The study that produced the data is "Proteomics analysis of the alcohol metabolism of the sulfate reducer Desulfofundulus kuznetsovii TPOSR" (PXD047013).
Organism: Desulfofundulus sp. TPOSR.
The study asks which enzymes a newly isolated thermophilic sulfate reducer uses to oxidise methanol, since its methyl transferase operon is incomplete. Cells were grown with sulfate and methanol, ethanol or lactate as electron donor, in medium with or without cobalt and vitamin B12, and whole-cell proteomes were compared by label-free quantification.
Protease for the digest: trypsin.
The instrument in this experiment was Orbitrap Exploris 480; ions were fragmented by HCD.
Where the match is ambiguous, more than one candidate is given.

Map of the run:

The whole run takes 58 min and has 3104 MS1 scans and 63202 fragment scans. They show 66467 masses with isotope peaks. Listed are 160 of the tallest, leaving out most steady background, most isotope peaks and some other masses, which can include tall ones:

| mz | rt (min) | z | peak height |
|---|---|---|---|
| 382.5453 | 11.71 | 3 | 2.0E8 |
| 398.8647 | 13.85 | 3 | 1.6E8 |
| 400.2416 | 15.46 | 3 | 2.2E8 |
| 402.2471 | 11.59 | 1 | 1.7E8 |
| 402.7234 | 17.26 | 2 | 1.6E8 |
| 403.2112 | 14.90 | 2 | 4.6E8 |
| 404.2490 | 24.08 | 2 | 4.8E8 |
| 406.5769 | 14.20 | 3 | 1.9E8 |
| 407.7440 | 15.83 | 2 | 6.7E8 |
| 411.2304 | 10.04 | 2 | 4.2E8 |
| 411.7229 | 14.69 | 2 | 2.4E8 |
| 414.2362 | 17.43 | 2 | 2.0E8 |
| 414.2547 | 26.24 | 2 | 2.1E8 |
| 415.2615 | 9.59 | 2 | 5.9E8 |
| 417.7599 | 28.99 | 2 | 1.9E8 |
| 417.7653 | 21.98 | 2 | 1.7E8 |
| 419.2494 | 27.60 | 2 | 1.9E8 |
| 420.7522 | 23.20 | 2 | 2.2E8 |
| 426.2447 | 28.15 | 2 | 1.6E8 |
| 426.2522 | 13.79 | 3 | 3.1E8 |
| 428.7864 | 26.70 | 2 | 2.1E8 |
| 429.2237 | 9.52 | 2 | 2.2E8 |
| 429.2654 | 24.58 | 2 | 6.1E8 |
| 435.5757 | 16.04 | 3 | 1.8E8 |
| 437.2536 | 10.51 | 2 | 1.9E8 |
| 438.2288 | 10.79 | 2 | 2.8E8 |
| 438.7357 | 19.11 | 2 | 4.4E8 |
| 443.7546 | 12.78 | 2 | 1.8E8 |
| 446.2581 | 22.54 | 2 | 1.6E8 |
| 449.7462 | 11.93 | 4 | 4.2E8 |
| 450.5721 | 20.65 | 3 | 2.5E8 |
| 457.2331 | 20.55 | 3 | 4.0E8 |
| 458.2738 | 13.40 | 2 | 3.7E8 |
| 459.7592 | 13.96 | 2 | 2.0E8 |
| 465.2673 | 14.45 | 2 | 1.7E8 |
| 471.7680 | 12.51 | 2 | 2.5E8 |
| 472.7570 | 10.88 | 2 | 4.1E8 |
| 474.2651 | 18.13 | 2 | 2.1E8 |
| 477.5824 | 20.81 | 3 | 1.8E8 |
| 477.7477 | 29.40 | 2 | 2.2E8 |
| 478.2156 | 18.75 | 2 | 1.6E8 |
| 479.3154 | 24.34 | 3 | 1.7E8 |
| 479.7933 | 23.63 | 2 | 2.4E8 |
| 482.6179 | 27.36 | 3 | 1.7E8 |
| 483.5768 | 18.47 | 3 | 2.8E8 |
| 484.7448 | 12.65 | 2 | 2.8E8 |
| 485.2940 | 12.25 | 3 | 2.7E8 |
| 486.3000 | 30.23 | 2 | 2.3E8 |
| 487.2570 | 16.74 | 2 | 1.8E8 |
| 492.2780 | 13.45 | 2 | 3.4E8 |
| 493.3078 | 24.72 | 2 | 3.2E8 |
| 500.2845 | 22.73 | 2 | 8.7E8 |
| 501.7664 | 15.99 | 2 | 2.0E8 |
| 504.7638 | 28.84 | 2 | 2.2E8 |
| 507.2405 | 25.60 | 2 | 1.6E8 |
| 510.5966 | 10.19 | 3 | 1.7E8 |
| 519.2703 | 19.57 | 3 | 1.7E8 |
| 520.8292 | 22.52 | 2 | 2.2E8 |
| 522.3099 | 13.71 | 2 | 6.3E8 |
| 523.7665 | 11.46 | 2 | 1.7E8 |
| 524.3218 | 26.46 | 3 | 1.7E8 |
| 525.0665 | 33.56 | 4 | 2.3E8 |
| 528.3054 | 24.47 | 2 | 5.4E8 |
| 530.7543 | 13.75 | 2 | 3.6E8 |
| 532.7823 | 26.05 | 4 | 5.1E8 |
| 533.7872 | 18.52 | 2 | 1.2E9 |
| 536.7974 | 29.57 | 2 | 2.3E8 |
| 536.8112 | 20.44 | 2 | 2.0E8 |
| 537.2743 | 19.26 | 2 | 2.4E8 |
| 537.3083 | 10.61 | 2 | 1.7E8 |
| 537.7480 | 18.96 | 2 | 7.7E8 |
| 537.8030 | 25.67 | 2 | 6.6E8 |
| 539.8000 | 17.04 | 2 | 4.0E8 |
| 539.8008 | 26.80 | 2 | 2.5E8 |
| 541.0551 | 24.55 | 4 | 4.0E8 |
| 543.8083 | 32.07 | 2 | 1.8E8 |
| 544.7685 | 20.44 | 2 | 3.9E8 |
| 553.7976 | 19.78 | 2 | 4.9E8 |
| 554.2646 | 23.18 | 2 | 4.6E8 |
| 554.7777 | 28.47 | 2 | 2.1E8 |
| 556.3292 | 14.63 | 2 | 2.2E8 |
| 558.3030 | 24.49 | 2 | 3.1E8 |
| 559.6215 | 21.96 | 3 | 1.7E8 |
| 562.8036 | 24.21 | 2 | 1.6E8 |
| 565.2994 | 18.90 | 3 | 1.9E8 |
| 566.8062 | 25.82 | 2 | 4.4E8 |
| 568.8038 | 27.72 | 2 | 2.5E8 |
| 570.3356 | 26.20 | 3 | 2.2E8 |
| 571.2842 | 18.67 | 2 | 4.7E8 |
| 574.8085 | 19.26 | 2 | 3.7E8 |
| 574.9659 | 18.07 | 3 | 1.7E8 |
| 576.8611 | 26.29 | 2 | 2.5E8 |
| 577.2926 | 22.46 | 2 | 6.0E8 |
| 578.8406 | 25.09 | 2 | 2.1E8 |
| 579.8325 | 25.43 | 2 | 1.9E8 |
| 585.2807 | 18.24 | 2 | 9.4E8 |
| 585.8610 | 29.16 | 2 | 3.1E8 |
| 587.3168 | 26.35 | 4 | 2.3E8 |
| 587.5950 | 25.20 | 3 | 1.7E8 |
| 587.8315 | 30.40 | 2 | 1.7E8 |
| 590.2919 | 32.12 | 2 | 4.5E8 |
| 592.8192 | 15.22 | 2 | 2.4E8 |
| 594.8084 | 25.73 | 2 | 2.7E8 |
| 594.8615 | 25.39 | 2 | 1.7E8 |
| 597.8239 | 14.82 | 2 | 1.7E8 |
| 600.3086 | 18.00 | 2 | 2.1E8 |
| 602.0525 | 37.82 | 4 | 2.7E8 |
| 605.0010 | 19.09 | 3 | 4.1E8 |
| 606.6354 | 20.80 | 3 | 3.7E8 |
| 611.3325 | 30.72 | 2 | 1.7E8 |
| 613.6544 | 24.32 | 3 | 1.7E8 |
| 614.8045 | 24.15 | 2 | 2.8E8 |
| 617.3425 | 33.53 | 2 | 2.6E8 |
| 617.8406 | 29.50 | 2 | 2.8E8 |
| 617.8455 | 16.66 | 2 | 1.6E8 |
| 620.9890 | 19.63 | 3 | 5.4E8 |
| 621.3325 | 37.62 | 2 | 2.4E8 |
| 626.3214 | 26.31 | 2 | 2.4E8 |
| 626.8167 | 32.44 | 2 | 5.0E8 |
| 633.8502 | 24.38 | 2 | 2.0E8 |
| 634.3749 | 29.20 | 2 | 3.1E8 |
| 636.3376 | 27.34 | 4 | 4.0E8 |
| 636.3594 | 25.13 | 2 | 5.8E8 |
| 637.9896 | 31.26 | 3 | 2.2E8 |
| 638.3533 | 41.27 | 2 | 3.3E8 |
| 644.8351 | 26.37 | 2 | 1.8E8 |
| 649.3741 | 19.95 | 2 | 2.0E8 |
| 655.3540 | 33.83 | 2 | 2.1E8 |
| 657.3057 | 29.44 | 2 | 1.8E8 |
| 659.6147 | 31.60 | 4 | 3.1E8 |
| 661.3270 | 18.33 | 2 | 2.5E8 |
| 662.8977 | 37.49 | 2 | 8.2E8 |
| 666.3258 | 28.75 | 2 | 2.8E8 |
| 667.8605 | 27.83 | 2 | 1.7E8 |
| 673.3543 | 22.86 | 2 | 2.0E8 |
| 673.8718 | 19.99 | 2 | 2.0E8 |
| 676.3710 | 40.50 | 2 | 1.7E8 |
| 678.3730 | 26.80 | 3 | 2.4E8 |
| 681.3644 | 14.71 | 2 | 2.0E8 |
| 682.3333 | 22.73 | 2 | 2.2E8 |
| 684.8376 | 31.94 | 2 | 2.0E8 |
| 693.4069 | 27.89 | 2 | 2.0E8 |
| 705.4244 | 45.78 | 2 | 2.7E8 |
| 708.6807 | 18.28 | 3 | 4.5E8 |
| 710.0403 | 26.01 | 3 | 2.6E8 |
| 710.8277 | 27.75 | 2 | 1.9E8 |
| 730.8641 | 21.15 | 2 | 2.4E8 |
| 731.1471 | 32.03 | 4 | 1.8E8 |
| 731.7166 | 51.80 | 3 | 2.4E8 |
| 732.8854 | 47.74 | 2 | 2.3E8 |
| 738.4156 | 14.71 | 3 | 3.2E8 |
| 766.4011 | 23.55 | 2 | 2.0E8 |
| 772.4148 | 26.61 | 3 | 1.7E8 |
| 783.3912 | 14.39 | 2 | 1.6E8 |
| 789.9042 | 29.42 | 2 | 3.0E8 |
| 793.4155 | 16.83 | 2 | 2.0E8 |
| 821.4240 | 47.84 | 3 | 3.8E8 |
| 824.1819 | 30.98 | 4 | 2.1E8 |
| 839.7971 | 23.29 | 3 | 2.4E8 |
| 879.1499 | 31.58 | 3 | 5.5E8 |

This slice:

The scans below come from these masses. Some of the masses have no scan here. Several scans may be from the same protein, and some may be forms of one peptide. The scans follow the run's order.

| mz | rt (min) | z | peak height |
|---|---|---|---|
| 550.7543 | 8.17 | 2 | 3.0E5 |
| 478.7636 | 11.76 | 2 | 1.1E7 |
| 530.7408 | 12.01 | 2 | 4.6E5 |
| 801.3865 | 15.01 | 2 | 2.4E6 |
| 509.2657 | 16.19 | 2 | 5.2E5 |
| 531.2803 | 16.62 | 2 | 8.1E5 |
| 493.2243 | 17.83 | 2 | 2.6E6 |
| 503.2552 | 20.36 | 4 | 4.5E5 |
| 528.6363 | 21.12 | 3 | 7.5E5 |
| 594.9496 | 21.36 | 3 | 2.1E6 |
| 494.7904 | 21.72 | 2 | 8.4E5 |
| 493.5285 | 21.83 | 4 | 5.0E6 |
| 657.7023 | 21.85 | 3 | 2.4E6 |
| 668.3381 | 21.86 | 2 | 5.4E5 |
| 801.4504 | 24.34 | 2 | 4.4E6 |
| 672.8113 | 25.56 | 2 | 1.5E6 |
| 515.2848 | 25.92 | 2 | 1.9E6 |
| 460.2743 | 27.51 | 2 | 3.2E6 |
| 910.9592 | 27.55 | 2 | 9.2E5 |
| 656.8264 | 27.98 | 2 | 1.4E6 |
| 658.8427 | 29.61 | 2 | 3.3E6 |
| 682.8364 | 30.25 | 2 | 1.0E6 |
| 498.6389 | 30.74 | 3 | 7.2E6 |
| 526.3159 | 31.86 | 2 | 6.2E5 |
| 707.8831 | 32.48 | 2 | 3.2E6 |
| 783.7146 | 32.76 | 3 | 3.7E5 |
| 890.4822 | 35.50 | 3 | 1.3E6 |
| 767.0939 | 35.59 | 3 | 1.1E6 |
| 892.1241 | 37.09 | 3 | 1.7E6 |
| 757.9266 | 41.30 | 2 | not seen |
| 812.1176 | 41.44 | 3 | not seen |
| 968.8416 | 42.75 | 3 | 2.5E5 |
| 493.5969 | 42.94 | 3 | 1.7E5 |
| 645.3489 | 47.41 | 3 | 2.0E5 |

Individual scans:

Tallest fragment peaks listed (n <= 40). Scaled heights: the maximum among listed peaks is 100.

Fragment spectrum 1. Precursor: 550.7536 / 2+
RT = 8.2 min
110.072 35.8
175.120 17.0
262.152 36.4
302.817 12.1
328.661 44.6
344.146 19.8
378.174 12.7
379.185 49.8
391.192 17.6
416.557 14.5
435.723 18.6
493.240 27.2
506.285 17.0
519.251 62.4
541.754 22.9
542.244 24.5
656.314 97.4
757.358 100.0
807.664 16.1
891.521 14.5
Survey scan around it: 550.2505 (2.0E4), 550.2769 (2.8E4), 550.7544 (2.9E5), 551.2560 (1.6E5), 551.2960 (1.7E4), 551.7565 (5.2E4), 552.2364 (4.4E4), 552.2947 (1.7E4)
Suggested sequence: DDITHQESR [99%]
From: Mycofactocin maturase MftC (SAMN02745219_03069, A0A1M6L758, Desulfofundulus thermosubterraneus)
What each peak is: y6 (757.358), y5 (656.314), y4 (519.251), y6++ (379.185), y5++ (328.661), y2 (262.152), imm H (110.072), y8++ (493.240), parent-NH3++ (542.244), parent-H2O++ (541.754), b3 (344.146), y7++ (435.723), y3 (391.192), y1 (175.120)

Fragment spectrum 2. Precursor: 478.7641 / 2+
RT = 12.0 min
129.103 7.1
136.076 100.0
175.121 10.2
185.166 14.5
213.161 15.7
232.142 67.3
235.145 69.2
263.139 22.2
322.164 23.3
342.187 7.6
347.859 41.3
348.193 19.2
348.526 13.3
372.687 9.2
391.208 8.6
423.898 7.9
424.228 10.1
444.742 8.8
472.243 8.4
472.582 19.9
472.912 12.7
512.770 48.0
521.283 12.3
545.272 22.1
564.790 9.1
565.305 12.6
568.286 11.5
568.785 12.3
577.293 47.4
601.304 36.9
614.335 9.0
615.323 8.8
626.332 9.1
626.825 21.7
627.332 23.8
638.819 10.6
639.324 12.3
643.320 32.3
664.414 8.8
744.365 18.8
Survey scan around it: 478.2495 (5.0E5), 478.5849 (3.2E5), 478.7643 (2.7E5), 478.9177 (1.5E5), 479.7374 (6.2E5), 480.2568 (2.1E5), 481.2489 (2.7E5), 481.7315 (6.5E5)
Suggested sequence: VLTPQGEGR [95%]
From: Cell fate regulator YaaT, PSP1 superfamily (Controls sporulation, competence, biofilm development) (SAMN02745219_02108, A0A1M6HUS9, Desulfofundulus thermosubterraneus)
What each peak is: y2 (232.142), y6 (643.320), y6++ (322.164), y7 (744.365), b2 (213.161), a2 (185.166), y1 (175.121), y7++ (372.687)

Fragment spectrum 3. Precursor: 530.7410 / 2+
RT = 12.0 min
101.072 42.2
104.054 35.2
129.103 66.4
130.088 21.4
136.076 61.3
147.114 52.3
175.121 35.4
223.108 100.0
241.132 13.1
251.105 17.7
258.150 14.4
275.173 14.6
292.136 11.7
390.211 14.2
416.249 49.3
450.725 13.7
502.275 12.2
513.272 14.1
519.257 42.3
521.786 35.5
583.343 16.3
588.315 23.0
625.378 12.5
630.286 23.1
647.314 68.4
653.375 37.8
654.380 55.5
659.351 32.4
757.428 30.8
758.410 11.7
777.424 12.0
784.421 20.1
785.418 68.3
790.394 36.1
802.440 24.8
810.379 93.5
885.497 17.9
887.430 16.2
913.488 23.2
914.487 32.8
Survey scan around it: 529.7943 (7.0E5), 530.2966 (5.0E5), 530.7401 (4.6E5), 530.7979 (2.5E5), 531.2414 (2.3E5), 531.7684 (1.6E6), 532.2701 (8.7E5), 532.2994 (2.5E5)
Suggested sequence: SYYQESQR [90%]
From: Diguanylate cyclase (GGDEF) domain-containing protein (SAMN02745219_01212, A0A1M6EIT5, Desulfofundulus thermosubterraneus)
What each peak is: a2 (223.108), y6 (810.379), y5 (647.314), imm Y (136.076), y4 (519.257), imm Q (101.072), y1 (175.121), y5-NH3 (630.286), b2 (251.105), y3 (390.211)

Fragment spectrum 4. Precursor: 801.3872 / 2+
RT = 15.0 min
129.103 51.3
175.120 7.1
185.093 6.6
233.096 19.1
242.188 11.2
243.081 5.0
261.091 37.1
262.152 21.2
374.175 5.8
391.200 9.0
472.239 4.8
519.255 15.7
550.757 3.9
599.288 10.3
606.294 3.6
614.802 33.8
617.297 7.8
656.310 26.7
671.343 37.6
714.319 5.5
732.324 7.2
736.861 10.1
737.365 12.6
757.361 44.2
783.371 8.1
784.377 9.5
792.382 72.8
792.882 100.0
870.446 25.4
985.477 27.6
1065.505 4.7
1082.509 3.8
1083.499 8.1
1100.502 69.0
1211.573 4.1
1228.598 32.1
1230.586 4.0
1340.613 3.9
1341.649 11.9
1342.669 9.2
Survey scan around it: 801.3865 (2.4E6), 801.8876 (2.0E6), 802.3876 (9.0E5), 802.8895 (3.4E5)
Against scan 1, this peptide measures about 501.27 Da heavier. Recurring here: that scan's y1, y2, y3, y4, y5 and y6.
Suggested sequence: EMLKDDITHQESR [99%]
From: Mycofactocin maturase MftC (SAMN02745219_03069, A0A1M6L758, Desulfofundulus thermosubterraneus)
What each peak is: parent-NH3++ (792.882), parent-H2O++ (792.382), y9 (1100.502), y6 (757.361), y11++ (671.343), b2 (261.091), y10++ (614.802), y10 (1228.598), y8 (985.477), y5 (656.310), y7 (870.446), y2 (262.152), a2 (233.096), y4 (519.255), y12++ M+1 (737.365), int. LK (242.188), b5-H2O (599.288), y12++ (736.861), y3 (391.200), b9 (1083.499), b5 (617.297), b6 (732.324), y1 (175.120), b3 (374.175), b12++ (714.319), b2-H2O (243.081), int. LKDD (472.239), b9-H2O (1065.505), b10 (1211.573), b11 (1340.613), y9++ (550.757), b10++ (606.294)

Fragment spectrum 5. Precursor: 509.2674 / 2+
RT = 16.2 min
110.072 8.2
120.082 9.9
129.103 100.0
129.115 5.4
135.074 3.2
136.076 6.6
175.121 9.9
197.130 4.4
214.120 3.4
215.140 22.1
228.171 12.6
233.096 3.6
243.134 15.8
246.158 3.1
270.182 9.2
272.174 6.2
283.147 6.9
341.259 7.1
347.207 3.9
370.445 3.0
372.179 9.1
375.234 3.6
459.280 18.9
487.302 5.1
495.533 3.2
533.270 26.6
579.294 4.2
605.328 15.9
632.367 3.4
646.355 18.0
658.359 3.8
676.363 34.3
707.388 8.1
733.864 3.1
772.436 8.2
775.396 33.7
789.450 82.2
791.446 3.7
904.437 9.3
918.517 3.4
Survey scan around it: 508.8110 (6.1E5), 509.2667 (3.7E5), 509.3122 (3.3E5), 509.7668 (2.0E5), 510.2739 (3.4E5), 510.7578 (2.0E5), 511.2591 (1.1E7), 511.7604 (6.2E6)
Suggested sequence: LEELGETAR [99%]
From: Transcription-repair-coupling factor (mfd, A0A1M6CV86, Desulfofundulus thermosubterraneus)
What each peak is: y7 (775.396), y5 (533.270), a2 (215.140), y6 (646.355), b2 (243.134), y1 (175.121), y8 (904.437), b3 (372.179), imm R (129.115), y3 (347.207), y2 (246.158)

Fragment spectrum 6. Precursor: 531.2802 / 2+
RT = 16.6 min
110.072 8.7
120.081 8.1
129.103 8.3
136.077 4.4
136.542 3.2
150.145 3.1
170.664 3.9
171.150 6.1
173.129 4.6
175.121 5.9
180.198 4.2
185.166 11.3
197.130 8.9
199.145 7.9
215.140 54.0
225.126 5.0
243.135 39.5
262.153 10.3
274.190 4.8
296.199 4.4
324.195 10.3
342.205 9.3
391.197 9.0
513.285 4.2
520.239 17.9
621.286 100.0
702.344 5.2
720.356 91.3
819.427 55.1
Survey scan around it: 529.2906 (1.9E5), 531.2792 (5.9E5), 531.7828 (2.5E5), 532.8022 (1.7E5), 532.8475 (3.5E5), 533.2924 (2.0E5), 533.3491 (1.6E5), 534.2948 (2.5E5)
Suggested sequence: ELVVTEESR [99%]
From: Transcription-repair-coupling factor (mfd, A0A1M6CV86, Desulfofundulus thermosubterraneus)
What each peak is: y5 (621.286), y6 (720.356), y7 (819.427), a2 (215.140), b2 (243.135), y4 (520.239), y2 (262.153), b3-H2O (324.195), b3 (342.205), y3 (391.197), int. VV (199.145), int. VV-CO (171.150), y1 (175.121), y6-H2O (702.344), b2-H2O (225.126)

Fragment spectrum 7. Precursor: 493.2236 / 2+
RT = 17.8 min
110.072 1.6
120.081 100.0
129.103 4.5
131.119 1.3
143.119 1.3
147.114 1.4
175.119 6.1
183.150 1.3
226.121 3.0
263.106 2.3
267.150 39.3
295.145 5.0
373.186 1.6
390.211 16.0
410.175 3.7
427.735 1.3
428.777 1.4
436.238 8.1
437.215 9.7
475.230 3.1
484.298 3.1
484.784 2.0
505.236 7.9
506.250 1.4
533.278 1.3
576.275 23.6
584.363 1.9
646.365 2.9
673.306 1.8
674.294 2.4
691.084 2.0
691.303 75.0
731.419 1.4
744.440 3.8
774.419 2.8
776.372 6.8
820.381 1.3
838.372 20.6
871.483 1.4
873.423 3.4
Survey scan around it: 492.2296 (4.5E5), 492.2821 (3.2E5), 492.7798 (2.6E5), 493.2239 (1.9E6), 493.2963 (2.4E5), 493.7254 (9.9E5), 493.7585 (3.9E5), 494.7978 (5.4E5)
Suggested sequence: FFDADSQR [99%]
From: Transcription-repair-coupling factor (mfd, A0A1M6CV86, Desulfofundulus thermosubterraneus)
What each peak is: imm F (120.081), y6 (691.303), a2 (267.150), y5 (576.275), y7 (838.372), y3 (390.211), y4 (505.236), y1 (175.119), b2 (295.145), b3 (410.175), int. FD (263.106), y3-NH3 (373.186)

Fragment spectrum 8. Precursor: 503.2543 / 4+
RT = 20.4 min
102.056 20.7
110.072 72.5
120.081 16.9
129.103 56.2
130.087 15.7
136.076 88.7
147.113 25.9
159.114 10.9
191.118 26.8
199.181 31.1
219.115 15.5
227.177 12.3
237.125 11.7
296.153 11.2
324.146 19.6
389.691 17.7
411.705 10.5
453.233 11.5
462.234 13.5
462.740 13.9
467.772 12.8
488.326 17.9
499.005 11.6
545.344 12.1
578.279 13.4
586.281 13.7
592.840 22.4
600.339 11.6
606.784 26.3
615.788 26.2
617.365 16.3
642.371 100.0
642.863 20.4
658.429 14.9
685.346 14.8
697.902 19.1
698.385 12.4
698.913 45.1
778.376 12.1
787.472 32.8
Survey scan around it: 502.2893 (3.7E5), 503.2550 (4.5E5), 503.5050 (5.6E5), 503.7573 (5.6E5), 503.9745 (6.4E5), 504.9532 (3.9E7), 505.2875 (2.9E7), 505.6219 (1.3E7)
Suggested sequence: HWYVVHTYSGYENKVK [99%]
From: Transcription termination/antitermination protein NusG (nusG, A0A1M6LZQ8, Desulfofundulus thermosubterraneus)
What each peak is: imm Y (136.076), imm H (110.072), y1-H2O (129.103), b10-H2O++ (606.784), b10++ (615.788), y1 (147.113), imm E (102.056), b2 (324.146), y4 (488.326), y5 (617.365), y1-NH3 (130.087), b5 (685.346), y8++ (462.740), b4 (586.281), b7++ (462.234), b9-H2O++ (578.279), parent-NH3++++ (499.005), y5-NH3 (600.339), b7-H2O++ (453.233), a2 (296.153), b6++ (411.705)

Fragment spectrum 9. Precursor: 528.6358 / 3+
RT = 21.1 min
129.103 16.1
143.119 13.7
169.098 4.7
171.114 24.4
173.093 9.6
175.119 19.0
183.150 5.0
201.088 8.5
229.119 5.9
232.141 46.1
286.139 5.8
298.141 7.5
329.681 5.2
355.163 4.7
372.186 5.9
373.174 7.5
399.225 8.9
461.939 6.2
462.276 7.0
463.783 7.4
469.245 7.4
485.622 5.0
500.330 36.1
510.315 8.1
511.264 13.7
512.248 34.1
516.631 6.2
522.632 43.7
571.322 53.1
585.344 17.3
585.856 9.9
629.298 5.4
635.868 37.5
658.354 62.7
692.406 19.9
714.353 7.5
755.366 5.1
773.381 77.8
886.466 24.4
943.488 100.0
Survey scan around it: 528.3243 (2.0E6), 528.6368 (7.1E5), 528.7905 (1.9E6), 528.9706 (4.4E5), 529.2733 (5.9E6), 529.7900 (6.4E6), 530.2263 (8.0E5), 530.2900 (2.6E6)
Suggested sequence: EALTDKLTGLPNRR [90%]
From: Diguanylate cyclase (GGDEF) domain-containing protein (SAMN02745219_01212, A0A1M6EIT5, Desulfofundulus thermosubterraneus)
What each peak is: parent-H2O+++ (522.632), y11++ (635.868), y12++ (692.406), y1 (175.119), y10++ (585.344), a2 (173.093), b2 (201.088), y8++ (463.783), y12+++ M+1 (462.276), y12+++ (461.939), b6++ (329.681), y13+++ (485.622)

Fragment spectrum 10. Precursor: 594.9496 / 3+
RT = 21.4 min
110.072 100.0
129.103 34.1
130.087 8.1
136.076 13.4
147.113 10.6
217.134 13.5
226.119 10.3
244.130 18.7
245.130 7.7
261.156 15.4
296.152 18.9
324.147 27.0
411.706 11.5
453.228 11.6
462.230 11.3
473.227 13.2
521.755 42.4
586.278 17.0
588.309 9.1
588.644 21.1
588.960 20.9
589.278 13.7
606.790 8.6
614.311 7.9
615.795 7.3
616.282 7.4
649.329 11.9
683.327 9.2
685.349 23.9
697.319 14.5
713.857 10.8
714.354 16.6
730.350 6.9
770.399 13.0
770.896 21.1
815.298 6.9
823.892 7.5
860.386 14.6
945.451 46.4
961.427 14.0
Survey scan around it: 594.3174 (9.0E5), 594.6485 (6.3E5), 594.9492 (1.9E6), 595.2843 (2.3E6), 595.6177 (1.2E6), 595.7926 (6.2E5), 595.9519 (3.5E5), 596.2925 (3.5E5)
Against scan 8, this peptide measures about 227.16 Da lighter. Recurring here: that scan's b2, b4, b5, b6++, b7++, b10++ and y1.
Suggested sequence: HWYVVHTYSGYENK [99%]
From: Transcription termination/antitermination protein NusG (nusG, A0A1M6LZQ8, Desulfofundulus thermosubterraneus)
What each peak is: imm H (110.072), y1-H2O (129.103), b2 (324.147), b5 (685.349), a2 (296.152), y2-NH3 (244.130), b4 (586.278), y2 (261.156), y7 (860.386), y6 (697.319), y8 (961.427), parent-NH3+++ (589.278), imm Y (136.076), b7-H2O++ (453.228), b6++ (411.706), b7++ (462.230), y1 (147.113), b10-H2O++ (606.790), y1-NH3 (130.087), b10++ (615.795), y12++ (730.350)

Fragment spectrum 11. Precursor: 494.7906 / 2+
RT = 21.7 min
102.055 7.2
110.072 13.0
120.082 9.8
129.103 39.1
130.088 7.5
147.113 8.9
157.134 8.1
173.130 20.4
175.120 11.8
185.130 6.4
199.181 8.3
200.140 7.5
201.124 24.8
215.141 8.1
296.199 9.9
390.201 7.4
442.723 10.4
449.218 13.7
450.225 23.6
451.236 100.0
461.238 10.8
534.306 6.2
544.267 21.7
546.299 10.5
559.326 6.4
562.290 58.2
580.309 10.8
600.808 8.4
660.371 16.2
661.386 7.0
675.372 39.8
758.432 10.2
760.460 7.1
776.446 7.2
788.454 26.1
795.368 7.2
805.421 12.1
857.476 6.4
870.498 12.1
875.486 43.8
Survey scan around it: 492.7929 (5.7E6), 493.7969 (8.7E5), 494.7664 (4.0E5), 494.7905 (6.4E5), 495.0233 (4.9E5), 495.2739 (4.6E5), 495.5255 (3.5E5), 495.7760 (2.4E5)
Suggested sequence: ISILTANEK [99%]
From: Exodeoxyribonuclease 7 small subunit (xseB, A0A1M6I5Y5, Desulfofundulus thermosubterraneus)
What each peak is: y5 (562.290), y8 (875.486), y6 (675.372), y1-H2O (129.103), y7 (788.454), b2 (201.124), a2 (173.130), y4 (461.238), b3-H2O (296.199), y1 (147.113), int. LT (215.141), y1-NH3 (130.088), y3 (390.201), imm E (102.055), y8-H2O (857.476)

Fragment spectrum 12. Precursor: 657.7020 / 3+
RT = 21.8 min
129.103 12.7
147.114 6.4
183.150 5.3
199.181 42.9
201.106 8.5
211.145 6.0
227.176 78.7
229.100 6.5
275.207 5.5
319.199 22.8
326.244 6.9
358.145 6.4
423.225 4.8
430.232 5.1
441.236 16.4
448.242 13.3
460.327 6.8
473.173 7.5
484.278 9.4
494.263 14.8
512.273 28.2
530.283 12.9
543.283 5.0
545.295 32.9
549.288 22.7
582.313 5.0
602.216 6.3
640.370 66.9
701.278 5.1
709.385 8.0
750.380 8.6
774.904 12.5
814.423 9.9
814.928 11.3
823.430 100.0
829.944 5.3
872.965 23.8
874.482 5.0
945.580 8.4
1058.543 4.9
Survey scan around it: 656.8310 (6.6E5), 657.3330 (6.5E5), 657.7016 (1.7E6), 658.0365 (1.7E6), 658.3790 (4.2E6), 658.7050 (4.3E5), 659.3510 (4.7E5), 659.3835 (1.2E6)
Suggested sequence: ILVPMEDEVEIKDGKKK [99%]
From: Transcription termination/antitermination protein NusG (nusG, A0A1M6LZQ8, Desulfofundulus thermosubterraneus)
What each peak is: y14++ (823.430), b2 (227.176), a2 (199.181), y15++ (872.965), y14+++ (549.288), y1-H2O (129.103), y13++ (774.904), y14-H2O++ M+1 (814.928), y14-H2O++ (814.423), int. PM-CO (201.106), y8 (945.580), y12++ (709.385), int. PMED (473.173), b3 (326.244), y4 (460.327), int. PM (229.100), y1 (147.114), int. PME (358.145), int. PMEDE (602.216), y2 (275.207), y15+++ (582.313)

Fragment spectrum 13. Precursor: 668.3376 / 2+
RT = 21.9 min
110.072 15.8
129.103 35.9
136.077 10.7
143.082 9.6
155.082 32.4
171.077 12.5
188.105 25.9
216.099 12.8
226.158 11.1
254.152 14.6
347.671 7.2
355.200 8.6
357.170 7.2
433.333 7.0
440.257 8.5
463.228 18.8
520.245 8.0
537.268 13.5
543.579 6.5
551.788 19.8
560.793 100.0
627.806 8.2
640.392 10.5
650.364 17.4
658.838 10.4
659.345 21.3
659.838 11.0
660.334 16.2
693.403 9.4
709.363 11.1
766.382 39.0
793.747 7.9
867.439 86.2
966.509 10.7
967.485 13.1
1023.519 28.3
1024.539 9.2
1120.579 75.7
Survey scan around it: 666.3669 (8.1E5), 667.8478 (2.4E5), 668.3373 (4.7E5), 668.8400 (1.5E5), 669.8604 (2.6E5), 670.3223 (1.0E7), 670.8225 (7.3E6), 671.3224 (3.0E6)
Suggested sequence: NTPGVTGFVGSGSR [99%]
From: Transcription termination/antitermination protein NusG (nusG, A0A1M6LZQ8, Desulfofundulus thermosubterraneus)
What each peak is: y12++ (560.793), y9 (867.439), y12 (1120.579), y8 (766.382), int. PG (155.082), y11 (1023.519), a2 (188.105), y12-H2O++ (551.788), y5 (463.228), int. PGV (254.152), b2 (216.099), y7 (709.363), y10 (966.509), int. TPGV (355.200)

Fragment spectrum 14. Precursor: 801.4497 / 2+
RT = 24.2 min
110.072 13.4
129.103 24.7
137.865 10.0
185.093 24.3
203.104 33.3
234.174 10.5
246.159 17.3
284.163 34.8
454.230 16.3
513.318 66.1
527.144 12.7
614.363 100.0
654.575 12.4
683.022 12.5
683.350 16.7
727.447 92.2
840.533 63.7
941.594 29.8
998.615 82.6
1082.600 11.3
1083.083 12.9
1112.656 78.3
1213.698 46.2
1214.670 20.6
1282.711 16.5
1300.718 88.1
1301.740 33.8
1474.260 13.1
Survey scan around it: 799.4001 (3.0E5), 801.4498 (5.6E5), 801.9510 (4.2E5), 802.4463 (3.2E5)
Suggested sequence: TTVSTNGTLITPAVAR [99%]
From: Mycofactocin maturase MftC (SAMN02745219_03069, A0A1M6L758, Desulfofundulus thermosubterraneus)
What each peak is: y6 (614.363), y7 (727.447), y13 (1300.718), y10 (998.615), y11 (1112.656), y5 (513.318), y8 (840.533), y12 (1213.698), b3-H2O (284.163), b2 (203.104), y9 (941.594), b2-H2O (185.093), y2 (246.159), y13-H2O (1282.711)

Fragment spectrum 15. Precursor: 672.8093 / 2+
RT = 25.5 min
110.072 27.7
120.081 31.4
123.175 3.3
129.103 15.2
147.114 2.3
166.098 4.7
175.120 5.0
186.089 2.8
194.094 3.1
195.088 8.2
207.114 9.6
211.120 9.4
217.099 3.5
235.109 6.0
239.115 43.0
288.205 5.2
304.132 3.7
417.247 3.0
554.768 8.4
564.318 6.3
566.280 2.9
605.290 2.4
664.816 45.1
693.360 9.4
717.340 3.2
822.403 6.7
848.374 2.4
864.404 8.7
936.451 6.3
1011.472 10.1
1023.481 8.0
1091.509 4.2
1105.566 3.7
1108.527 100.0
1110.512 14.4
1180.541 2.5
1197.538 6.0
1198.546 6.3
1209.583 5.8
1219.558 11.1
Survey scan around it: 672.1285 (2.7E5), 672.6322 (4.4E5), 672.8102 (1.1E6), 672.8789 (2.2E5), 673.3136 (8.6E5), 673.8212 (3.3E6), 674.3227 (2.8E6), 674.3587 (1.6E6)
Suggested sequence: FSSSNEEFEIR [99%]
From: Transcription-repair-coupling factor (mfd, A0A1M6CV86, Desulfofundulus thermosubterraneus)
What each peak is: imm F (120.081), y9 (1110.512), a2 (207.114), y5 (693.360), y8 (1023.481), y6 (822.403), y7 (936.451), y4 (564.318), y10 M+1 (1198.546), y10 (1197.538), b2 (235.109), y2 (288.205), y1 (175.120), b3-H2O (304.132), b2-H2O (217.099), y3 (417.247)

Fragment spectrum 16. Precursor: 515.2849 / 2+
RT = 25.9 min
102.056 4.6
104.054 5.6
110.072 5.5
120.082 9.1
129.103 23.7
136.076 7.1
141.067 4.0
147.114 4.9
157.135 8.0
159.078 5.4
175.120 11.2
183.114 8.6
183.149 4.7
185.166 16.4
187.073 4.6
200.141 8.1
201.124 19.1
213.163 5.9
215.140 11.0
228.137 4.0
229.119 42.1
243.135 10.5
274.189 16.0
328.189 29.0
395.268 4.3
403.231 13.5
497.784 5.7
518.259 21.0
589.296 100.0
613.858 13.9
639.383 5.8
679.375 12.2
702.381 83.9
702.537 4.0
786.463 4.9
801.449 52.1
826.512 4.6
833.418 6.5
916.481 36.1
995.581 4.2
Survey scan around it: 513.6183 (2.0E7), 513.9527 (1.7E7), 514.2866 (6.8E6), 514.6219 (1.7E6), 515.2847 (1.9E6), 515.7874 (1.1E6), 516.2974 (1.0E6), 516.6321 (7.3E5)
Suggested sequence: LDVLADEVR [99%]
From: Transcription-repair-coupling factor (mfd, A0A1M6CV86, Desulfofundulus thermosubterraneus)
What each peak is: y5 (589.296), y6 (702.381), y7 (801.449), b2 (229.119), y8 (916.481), b3 (328.189), y4 (518.259), a2 (201.124), int. VL-CO (185.166), y2 (274.189), y3 (403.231), y1 (175.120), int. VL (213.163), int. AD-CO (159.078), imm E (102.056), int. AD (187.073)

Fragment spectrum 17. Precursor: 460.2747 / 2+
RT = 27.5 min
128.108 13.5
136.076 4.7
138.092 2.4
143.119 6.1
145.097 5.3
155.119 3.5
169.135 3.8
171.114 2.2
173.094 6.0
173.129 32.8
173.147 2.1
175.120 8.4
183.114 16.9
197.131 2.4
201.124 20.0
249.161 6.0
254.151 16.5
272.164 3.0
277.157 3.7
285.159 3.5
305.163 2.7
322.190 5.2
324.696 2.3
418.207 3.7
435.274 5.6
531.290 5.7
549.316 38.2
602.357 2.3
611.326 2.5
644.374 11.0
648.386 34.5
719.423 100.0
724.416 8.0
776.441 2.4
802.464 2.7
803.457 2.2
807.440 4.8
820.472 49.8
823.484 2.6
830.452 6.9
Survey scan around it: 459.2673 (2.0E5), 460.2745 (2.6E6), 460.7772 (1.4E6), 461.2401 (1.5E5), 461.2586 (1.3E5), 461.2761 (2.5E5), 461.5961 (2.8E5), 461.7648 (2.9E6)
Suggested sequence: VTAVNIFR [99%]
From: Cell fate regulator YaaT, PSP1 superfamily (Controls sporulation, competence, biofilm development) (SAMN02745219_02108, A0A1M6HUS9, Desulfofundulus thermosubterraneus)
What each peak is: y6 (719.423), y7 (820.472), y4 (549.316), y5 (648.386), a2 (173.129), b2 (201.124), b2-H2O (183.114), b3-H2O (254.151), y1 (175.120), int. AV-CO (143.119), int. TA (173.094), y3 (435.274), int. TA-CO (145.097), y2 (322.190), int. AVN (285.159), b3 (272.164), y2-NH3 (305.163), y7-H2O (802.464), y5++ (324.696), int. AV (171.114)
Looks chimeric with: IYLLGEGR [z=2] - b2 (277.157), y4 (418.207), y5 (531.290), y6 (644.374), y7 (807.440)

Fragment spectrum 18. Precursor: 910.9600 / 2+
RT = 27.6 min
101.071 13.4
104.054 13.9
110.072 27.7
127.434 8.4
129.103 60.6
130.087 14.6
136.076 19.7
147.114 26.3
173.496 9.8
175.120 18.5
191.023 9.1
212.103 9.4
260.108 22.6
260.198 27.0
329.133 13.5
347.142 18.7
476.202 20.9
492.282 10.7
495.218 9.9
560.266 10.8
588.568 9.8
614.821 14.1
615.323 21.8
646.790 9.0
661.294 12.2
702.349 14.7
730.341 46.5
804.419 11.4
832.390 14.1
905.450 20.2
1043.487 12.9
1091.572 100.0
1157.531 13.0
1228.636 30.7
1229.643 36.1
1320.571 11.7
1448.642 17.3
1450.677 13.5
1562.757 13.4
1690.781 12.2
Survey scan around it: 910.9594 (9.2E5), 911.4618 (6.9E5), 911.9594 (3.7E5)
Suggested sequence: MQSFVHPSENYQILK [99%]
From: Diguanylate cyclase (GGDEF) domain-containing protein (SAMN02745219_01212, A0A1M6EIT5, Desulfofundulus thermosubterraneus)
What each peak is: y9 (1091.572), y1-H2O (129.103), b6 (730.341), y10 M+1 (1229.643), y10 (1228.636), imm H (110.072), y2 (260.198), y1 (147.114), b2 (260.108), b4-H2O (476.202), imm Y (136.076), b3 (347.142), b12 (1448.642), a6 (702.349), y1-NH3 (130.087), y10++ (614.821), imm M (104.054), b3-H2O (329.133), imm Q (101.071), b10 (1157.531), b9 (1043.487), b11 (1320.571)

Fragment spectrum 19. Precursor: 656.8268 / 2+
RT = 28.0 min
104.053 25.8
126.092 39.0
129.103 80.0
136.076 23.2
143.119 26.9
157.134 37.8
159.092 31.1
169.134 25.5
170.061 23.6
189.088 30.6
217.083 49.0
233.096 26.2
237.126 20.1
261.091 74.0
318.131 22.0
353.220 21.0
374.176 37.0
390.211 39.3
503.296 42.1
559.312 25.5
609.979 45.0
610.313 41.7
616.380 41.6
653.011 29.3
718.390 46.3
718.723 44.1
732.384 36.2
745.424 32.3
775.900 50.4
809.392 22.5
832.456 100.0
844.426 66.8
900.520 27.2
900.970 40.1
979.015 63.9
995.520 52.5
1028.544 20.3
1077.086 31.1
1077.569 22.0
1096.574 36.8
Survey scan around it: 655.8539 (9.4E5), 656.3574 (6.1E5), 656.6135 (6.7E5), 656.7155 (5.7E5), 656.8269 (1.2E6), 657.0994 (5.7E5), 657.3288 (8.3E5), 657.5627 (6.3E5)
Suggested sequence: SETYSELLSAGR [99%]
From: Transcription-repair-coupling factor (mfd, A0A1M6CV86, Desulfofundulus thermosubterraneus)
What each peak is: y8 (832.456), y9 (995.520), b2 (217.083), y5 (503.296), y6 (616.380), y4 (390.211), y10 (1096.574), y7 (745.424), a2 (189.088), imm Y (136.076), b3 (318.131)

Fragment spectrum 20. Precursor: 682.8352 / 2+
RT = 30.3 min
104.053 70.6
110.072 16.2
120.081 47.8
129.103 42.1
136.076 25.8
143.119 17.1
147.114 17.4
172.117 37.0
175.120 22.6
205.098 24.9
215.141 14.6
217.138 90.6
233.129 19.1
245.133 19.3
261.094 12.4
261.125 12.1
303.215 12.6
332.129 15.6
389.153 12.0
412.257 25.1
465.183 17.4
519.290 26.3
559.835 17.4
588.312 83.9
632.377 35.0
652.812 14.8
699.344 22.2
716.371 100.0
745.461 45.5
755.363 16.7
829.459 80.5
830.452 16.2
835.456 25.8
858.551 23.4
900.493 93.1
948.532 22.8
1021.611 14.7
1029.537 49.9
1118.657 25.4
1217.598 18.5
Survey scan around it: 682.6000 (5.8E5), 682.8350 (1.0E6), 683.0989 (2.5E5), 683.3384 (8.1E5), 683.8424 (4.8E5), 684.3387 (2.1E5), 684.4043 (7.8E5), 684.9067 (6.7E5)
Suggested sequence: FGMEALQGEINR [99%]
From: Diguanylate cyclase (GGDEF) domain-containing protein (SAMN02745219_01212, A0A1M6EIT5, Desulfofundulus thermosubterraneus)
What each peak is: y6 (716.371), y8 (900.493), y5 (588.312), y7 (829.459), imm M (104.053), y9 (1029.537), imm F (120.081), b2 (205.098), y1 (175.120), y6-NH3 (699.344), y11 (1217.598), b4 (465.183), int. MEA (332.129), int. ME (261.094), int. GMEA (389.153)

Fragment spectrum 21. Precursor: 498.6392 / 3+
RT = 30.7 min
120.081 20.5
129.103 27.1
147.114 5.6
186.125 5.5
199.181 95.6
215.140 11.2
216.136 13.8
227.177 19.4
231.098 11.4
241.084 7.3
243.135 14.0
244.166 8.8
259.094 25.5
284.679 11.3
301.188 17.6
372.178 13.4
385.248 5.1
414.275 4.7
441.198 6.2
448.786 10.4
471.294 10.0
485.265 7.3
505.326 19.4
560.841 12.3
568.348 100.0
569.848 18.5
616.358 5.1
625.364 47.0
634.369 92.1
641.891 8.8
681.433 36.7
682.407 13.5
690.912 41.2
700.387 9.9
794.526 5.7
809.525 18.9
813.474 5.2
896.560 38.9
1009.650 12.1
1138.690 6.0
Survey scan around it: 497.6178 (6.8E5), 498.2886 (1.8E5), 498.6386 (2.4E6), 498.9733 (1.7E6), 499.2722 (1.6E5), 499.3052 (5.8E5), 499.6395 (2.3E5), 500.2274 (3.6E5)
Suggested sequence: unidentified

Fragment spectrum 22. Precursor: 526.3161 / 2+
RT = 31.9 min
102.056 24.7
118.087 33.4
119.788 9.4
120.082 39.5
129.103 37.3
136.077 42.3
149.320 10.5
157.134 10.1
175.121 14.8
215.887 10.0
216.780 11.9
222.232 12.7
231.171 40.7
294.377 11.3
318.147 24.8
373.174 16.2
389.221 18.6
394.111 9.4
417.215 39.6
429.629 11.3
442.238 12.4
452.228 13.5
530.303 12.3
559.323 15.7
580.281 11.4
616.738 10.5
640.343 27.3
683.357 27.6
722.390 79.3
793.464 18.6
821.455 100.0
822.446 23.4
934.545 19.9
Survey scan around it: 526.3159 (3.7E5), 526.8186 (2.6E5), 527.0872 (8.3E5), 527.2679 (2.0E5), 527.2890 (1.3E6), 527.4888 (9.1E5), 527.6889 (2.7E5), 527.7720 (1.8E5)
Suggested sequence: KIYPGYVLV [98%]
From: Transcription termination/antitermination protein NusG (nusG, A0A1M6LZQ8, Desulfofundulus thermosubterraneus)
What each peak is: b7 (821.455), b6 (722.390), imm Y (136.077), y2 (231.171), int. PGYV (417.215), y1 (118.087), int. YPG (318.147), b8 (934.545), a7 (793.464), b5 (559.323), int. PGYVL (530.303)

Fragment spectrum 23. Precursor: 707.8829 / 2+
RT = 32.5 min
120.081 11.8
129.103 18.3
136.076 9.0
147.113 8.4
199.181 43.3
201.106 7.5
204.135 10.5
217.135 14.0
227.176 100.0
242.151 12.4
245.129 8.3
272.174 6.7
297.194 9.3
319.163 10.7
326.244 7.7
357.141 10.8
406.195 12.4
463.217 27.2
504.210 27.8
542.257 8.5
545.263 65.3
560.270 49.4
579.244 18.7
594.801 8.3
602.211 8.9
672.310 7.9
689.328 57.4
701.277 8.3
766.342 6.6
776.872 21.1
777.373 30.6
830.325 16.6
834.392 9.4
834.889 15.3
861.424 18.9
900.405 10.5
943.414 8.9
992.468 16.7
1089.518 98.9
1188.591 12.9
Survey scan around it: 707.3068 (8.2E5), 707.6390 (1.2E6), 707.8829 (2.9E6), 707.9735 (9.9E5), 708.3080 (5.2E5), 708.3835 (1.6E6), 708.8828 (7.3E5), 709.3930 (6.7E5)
Compared with scan 12, this peptide measures about 556.33 Da lighter. Recurring here: scan 12's b2, b3 and y1. Moved by the same mass, divided by the ion's charge: scan 12's y14++ to 545.263 (y9++ here), y15++ to 594.801 (y10++ here).
Suggested sequence: ILVPMEDEVEIK [90%]
From: Transcription termination/antitermination protein NusG (nusG, A0A1M6LZQ8, Desulfofundulus thermosubterraneus)
What each peak is: b2 (227.176), y9 (1089.518), y9++ (545.263), a2 (199.181), y7 (861.424), y1-H2O (129.103), y8 (992.468), y10 (1188.591), int. PMEDE (602.211), y1 (147.113), y10++ (594.801), b3 (326.244)

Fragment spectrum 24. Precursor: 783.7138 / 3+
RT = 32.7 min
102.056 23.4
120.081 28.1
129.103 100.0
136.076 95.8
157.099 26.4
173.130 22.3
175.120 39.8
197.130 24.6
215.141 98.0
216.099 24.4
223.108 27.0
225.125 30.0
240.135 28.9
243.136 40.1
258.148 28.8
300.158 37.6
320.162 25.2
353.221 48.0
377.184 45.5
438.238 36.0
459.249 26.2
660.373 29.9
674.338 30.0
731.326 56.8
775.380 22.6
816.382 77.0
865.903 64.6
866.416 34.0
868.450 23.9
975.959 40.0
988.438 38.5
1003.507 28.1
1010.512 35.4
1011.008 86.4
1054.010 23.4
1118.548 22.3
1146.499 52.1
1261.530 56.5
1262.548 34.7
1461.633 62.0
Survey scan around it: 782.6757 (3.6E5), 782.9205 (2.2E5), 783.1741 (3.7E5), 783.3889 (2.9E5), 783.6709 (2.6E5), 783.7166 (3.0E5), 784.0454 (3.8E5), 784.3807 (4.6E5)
Suggested sequence: EIGVGYVGISLDGTGENNDHFR [99%]
From: Mycofactocin maturase MftC (SAMN02745219_03069, A0A1M6L758, Desulfofundulus thermosubterraneus)
What each peak is: int. GV-CO (129.103), a2 (215.141), imm Y (136.076), y15++ (816.382), y13 (1461.633), y13++ (731.326), y11 (1261.530), y10 (1146.499), int. GVGY (377.184), b2 (243.136), y18++ (975.959), y1 (175.120), y8 (988.438), b3 (300.158), b5-H2O (438.238), b2-H2O (225.125), int. GIS-H2O (240.135), int. GIS (258.148), imm F (120.081), int. GV (157.099), y3 (459.249), int. VGY (320.162), int. GTG (216.099), y20++ (1054.010), a1 (102.056)

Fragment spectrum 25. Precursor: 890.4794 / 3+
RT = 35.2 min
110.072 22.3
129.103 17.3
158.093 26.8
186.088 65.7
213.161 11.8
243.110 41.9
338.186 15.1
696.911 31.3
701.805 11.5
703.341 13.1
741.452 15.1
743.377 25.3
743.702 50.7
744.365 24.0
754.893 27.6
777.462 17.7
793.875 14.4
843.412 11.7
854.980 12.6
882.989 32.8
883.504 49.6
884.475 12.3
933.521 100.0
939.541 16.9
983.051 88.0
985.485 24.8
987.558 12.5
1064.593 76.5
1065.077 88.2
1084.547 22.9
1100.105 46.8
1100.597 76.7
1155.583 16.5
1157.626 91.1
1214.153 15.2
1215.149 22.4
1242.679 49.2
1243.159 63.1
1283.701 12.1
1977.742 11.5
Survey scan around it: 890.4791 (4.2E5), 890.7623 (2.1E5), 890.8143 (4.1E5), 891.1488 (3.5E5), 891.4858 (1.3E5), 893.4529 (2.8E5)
Suggested sequence: NAGLDAYVTGSLDRPVTPGNIALAAGR [90%]
From: Transcription-repair-coupling factor (mfd, A0A1M6CV86, Desulfofundulus thermosubterraneus)
What each peak is: y19++ (933.521), y23++ (1157.626), y20++ (983.051), y21++ (1064.593), b2 (186.088), y25++ (1242.679), y22++ (1100.105), b3 (243.110), y18++ (882.989), y14++ (696.911), a2 (158.093), y10 (939.541), y24++ (1214.153), b4-H2O (338.186), parent-H2O+++ (884.475)

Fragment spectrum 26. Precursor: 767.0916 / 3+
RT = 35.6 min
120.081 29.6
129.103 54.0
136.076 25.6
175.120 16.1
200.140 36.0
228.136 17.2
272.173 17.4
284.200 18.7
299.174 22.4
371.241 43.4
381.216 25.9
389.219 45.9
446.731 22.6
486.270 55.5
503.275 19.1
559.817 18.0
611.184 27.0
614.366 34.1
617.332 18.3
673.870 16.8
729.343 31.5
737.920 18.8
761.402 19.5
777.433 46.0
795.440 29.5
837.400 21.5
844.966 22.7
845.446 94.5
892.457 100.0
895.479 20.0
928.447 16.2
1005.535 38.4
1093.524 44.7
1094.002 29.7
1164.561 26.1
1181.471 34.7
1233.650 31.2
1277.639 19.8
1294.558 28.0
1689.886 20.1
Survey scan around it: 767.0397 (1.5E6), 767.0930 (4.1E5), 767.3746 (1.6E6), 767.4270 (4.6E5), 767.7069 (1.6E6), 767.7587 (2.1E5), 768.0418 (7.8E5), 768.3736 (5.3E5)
Suggested sequence: QVAVLVPTTILAQQHYNTFR [90%]
From: Transcription-repair-coupling factor (mfd, A0A1M6CV86, Desulfofundulus thermosubterraneus)
What each peak is: y14++ (845.446), y8 (1093.524), a2 (200.140), imm F (120.081), y9 (1164.561), b4-NH3 (381.216), imm Y (136.076), b3 (299.174), y6 (837.400), y14 (1689.886), y10 (1277.639), int. AVL (284.200), b2 (228.136), y1 (175.120)

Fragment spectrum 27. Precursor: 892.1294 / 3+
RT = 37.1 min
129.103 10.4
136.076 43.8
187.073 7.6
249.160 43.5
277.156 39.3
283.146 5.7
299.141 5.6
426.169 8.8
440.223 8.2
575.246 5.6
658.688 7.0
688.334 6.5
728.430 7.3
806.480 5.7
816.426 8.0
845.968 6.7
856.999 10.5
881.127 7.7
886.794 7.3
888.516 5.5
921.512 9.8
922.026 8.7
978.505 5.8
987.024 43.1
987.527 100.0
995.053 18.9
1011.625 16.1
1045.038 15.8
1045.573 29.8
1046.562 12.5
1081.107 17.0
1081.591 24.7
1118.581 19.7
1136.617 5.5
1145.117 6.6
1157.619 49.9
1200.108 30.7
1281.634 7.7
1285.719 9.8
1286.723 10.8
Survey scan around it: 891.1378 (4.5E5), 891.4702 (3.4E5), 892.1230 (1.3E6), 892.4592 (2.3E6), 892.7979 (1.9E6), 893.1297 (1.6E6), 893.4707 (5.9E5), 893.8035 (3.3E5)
Suggested sequence: IYYFDPGEYQLKPGDTVIVETAR [90%]
From: Cell fate regulator YaaT, PSP1 superfamily (Controls sporulation, competence, biofilm development) (SAMN02745219_02108, A0A1M6HUS9, Desulfofundulus thermosubterraneus)
What each peak is: y18++ M+1 (987.527), y11 (1157.619), imm Y (136.076), a2 (249.160), y18++ (987.024), b2 (277.156), y12 M+1 (1286.723), y12 (1285.719), int. YFD (426.169), b3 (440.223), int. PGEYQL (688.334), y18-NH3++ (978.505), int. PGEYQ (575.246), y8 (888.516)

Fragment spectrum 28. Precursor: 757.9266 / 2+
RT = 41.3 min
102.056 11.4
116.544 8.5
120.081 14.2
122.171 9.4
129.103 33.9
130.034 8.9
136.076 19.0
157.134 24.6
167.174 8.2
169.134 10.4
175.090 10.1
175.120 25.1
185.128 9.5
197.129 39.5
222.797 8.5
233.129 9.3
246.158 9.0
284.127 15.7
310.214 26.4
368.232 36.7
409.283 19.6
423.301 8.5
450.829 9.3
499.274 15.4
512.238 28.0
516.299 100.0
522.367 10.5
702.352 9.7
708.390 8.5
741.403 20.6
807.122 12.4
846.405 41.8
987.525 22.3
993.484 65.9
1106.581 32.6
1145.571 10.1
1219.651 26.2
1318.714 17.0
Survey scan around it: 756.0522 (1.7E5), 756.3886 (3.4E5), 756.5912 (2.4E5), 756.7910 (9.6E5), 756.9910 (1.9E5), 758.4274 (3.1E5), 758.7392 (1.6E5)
Suggested sequence: VPVLLFSGGEPLMR [99%]
From: Mycofactocin maturase MftC (SAMN02745219_03069, A0A1M6L758, Desulfofundulus thermosubterraneus)
What each peak is: y4 (516.299), y9 (993.484), y8 (846.405), b2 (197.129), y10 (1106.581), int. PVL (310.214), y11 (1219.651), y1 (175.120), b4 (409.283), y12 (1318.714), int. GEP (284.127), y4-NH3 (499.274), imm F (120.081), imm E (102.056), b5 (522.367), a2 (169.134), y6 (702.352), y13++ (708.390), int. PVLL (423.301)

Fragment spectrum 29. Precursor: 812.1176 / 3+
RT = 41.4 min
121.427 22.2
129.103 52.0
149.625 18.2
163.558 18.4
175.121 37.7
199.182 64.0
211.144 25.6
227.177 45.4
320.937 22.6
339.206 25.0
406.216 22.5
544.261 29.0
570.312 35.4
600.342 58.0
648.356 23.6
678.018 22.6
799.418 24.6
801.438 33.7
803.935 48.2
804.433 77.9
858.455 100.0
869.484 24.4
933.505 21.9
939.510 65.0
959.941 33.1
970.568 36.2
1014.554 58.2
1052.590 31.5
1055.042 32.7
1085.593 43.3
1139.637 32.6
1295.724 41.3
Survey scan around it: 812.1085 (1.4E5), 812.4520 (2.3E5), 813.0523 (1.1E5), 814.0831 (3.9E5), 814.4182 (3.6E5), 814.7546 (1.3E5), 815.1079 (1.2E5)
Suggested sequence: GLYHVLQGAISPLAGVGPDDLTIK [90%]
From: Recombination protein RecR (recR, A0A1M6HTX5, Desulfofundulus thermosubterraneus)
What each peak is: y8 (858.455), y17-NH3++ M+1 (804.433), b9 (939.510), y10 (1014.554), y1-H2O (129.103), y17-NH3++ (803.935), y11 (1085.593), y13 (1295.724), b5 (570.312), y7 (801.438), b11 (1139.637), b10 (1052.590), int. PL (211.144), int. PLAG (339.206), y13++ (648.356)

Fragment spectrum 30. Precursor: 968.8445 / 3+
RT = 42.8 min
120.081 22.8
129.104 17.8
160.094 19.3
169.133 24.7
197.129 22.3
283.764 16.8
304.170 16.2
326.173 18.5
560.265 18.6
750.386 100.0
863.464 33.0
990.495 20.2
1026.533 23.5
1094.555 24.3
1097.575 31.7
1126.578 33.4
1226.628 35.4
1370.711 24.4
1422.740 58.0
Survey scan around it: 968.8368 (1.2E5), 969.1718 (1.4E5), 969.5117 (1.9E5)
Suggested sequence: GEAPEKVVETSIELPVEAYIPDTYVR [90%]
From: a variant or close relative of Transcription-repair-coupling factor (mfd, A0A1M6CV86, Desulfofundulus thermosubterraneus)
What each peak is: y6 (750.386), y12 (1422.740), y10 (1226.628), y7 (863.464), y9 (1097.575), int. PV-CO (169.133), y8 (1026.533), int. PV (197.129), int. PVE (326.173)

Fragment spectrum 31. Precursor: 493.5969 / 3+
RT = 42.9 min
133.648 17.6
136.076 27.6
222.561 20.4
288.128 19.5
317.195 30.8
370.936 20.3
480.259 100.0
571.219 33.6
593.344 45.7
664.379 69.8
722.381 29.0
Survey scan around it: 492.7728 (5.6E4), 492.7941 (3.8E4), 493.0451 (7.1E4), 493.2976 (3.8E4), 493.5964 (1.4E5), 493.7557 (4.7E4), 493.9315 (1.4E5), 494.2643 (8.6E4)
Suggested sequence: EMAQELLALYAAR [90%]
From: Transcription-repair-coupling factor (mfd, A0A1M6CV86, Desulfofundulus thermosubterraneus)
What each peak is: y4 (480.259), y6 (664.379), y5 (593.344), b5-H2O (571.219), y3 (317.195), imm Y (136.076)

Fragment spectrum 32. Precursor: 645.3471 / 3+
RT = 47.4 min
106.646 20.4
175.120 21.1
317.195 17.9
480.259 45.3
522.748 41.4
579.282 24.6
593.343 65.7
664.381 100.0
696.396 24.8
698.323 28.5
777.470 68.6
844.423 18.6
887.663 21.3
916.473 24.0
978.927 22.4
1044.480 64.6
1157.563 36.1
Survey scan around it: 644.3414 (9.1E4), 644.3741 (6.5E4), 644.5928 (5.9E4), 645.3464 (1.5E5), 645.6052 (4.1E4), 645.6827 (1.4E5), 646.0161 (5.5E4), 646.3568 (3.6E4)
Relative to scan 31, the neutral mass is about 455.25 Da heavier. The peaks in common include scan 31's y3, y4, y5 and y6.
Suggested sequence: EAVREMAQELLALYAAR [90%]
From: Transcription-repair-coupling factor (mfd, A0A1M6CV86, Desulfofundulus thermosubterraneus)
What each peak is: y6 (664.381), y7 (777.470), y5 (593.343), b9 (1044.480), y4 (480.259), b9++ (522.748), b10 (1157.563), b6-H2O (698.323), b10++ (579.282), y1 (175.120), y3 (317.195)

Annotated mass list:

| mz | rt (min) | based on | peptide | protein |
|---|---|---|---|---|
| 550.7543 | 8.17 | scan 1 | DDITHQESR | Mycofactocin maturase MftC (A0A1M6L758) |
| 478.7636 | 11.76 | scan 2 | VLTPQGEGR | Cell fate regulator YaaT, PSP1 superfamily (Controls sporulation, competence, biofilm development) (A0A1M6HUS9) |
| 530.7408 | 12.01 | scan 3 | SYYQESQR | Diguanylate cyclase (GGDEF) domain-containing protein (A0A1M6EIT5) |
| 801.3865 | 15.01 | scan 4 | EMLKDDITHQESR | Mycofactocin maturase MftC (A0A1M6L758) |
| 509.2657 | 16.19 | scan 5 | LEELGETAR | mfd |
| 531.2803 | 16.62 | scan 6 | ELVVTEESR | mfd |
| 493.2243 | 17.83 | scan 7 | FFDADSQR | mfd |
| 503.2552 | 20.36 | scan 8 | HWYVVHTYSGYENKVK | nusG |
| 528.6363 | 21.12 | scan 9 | EALTDKLTGLPNRR | Diguanylate cyclase (GGDEF) domain-containing protein (A0A1M6EIT5) |
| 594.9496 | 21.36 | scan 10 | HWYVVHTYSGYENK | nusG |
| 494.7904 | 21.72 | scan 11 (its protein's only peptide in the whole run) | ISILTANEK | xseB (rests on one peptide) |
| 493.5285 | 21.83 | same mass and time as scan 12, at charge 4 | ILVPMEDEVEIKDGKKK | nusG |
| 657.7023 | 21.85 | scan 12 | ILVPMEDEVEIKDGKKK | nusG |
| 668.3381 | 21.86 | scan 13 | NTPGVTGFVGSGSR | nusG |
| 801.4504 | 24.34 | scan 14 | TTVSTNGTLITPAVAR | Mycofactocin maturase MftC (A0A1M6L758) |
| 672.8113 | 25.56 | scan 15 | FSSSNEEFEIR | mfd |
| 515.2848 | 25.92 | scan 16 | LDVLADEVR | mfd |
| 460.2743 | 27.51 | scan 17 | VTAVNIFR | Cell fate regulator YaaT, PSP1 superfamily (Controls sporulation, competence, biofilm development) (A0A1M6HUS9) |
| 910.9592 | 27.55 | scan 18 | MQSFVHPSENYQILK | Diguanylate cyclase (GGDEF) domain-containing protein (A0A1M6EIT5) |
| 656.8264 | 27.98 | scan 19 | SETYSELLSAGR | mfd |
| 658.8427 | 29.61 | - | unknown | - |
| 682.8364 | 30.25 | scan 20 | FGMEALQGEINR | Diguanylate cyclase (GGDEF) domain-containing protein (A0A1M6EIT5) |
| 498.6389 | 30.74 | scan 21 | unknown | - |
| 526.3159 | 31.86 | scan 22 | KIYPGYVLV | nusG |
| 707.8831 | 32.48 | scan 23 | ILVPMEDEVEIK | nusG |
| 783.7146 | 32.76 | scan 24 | EIGVGYVGISLDGTGENNDHFR | Mycofactocin maturase MftC (A0A1M6L758) |
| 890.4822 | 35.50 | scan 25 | NAGLDAYVTGSLDRPVTPGNIALAAGR | mfd |
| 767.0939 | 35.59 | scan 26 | QVAVLVPTTILAQQHYNTFR | mfd |
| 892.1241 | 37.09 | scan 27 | IYYFDPGEYQLKPGDTVIVETAR | Cell fate regulator YaaT, PSP1 superfamily (Controls sporulation, competence, biofilm development) (A0A1M6HUS9) |
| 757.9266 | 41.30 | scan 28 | VPVLLFSGGEPLMR | Mycofactocin maturase MftC (A0A1M6L758) |
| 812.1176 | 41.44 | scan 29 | GLYHVLQGAISPLAGVGPDDLTIK | recR |
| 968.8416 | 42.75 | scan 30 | GEAPEKVVETSIELPVEAYIPDTYVR | a variant or close relative of mfd |
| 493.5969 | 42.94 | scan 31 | EMAQELLALYAAR | mfd |
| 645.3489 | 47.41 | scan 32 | EAVREMAQELLALYAAR | mfd |

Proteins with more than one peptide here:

- Scans 1, 4, 14, 24 and 28: 5 peptides of Mycofactocin maturase MftC (SAMN02745219_03069, A0A1M6L758, Desulfofundulus thermosubterraneus). These scans cover residues 84-97, 114-129, 133-154 and 219-231 of its 391 residues.
- Scans 2, 17 and 27: 3 peptides of Cell fate regulator YaaT, PSP1 superfamily (Controls sporulation, competence, biofilm development) (SAMN02745219_02108, A0A1M6HUS9, Desulfofundulus thermosubterraneus). These scans cover residues 16-38 and 227-243 of its 308 residues.
- Scans 3, 9, 18 and 20: 4 peptides of Diguanylate cyclase (GGDEF) domain-containing protein (SAMN02745219_01212, A0A1M6EIT5, Desulfofundulus thermosubterraneus). These scans cover residues 1-15, 48-55 and 223-248 of its 388 residues.
- Scans 5, 6, 7, 15, 16, 19, 25, 26, 30, 31 and 32: 11 peptides of Transcription-repair-coupling factor (mfd, A0A1M6CV86, Desulfofundulus thermosubterraneus) or of its close relatives.
- Scans 8, 10, 12, 13, 22 and 23: 6 peptides of Transcription termination/antitermination protein NusG (nusG, A0A1M6LZQ8, Desulfofundulus thermosubterraneus). These scans cover residues 8-23, 42-58, 63-71 and 85-98 of its 178 residues.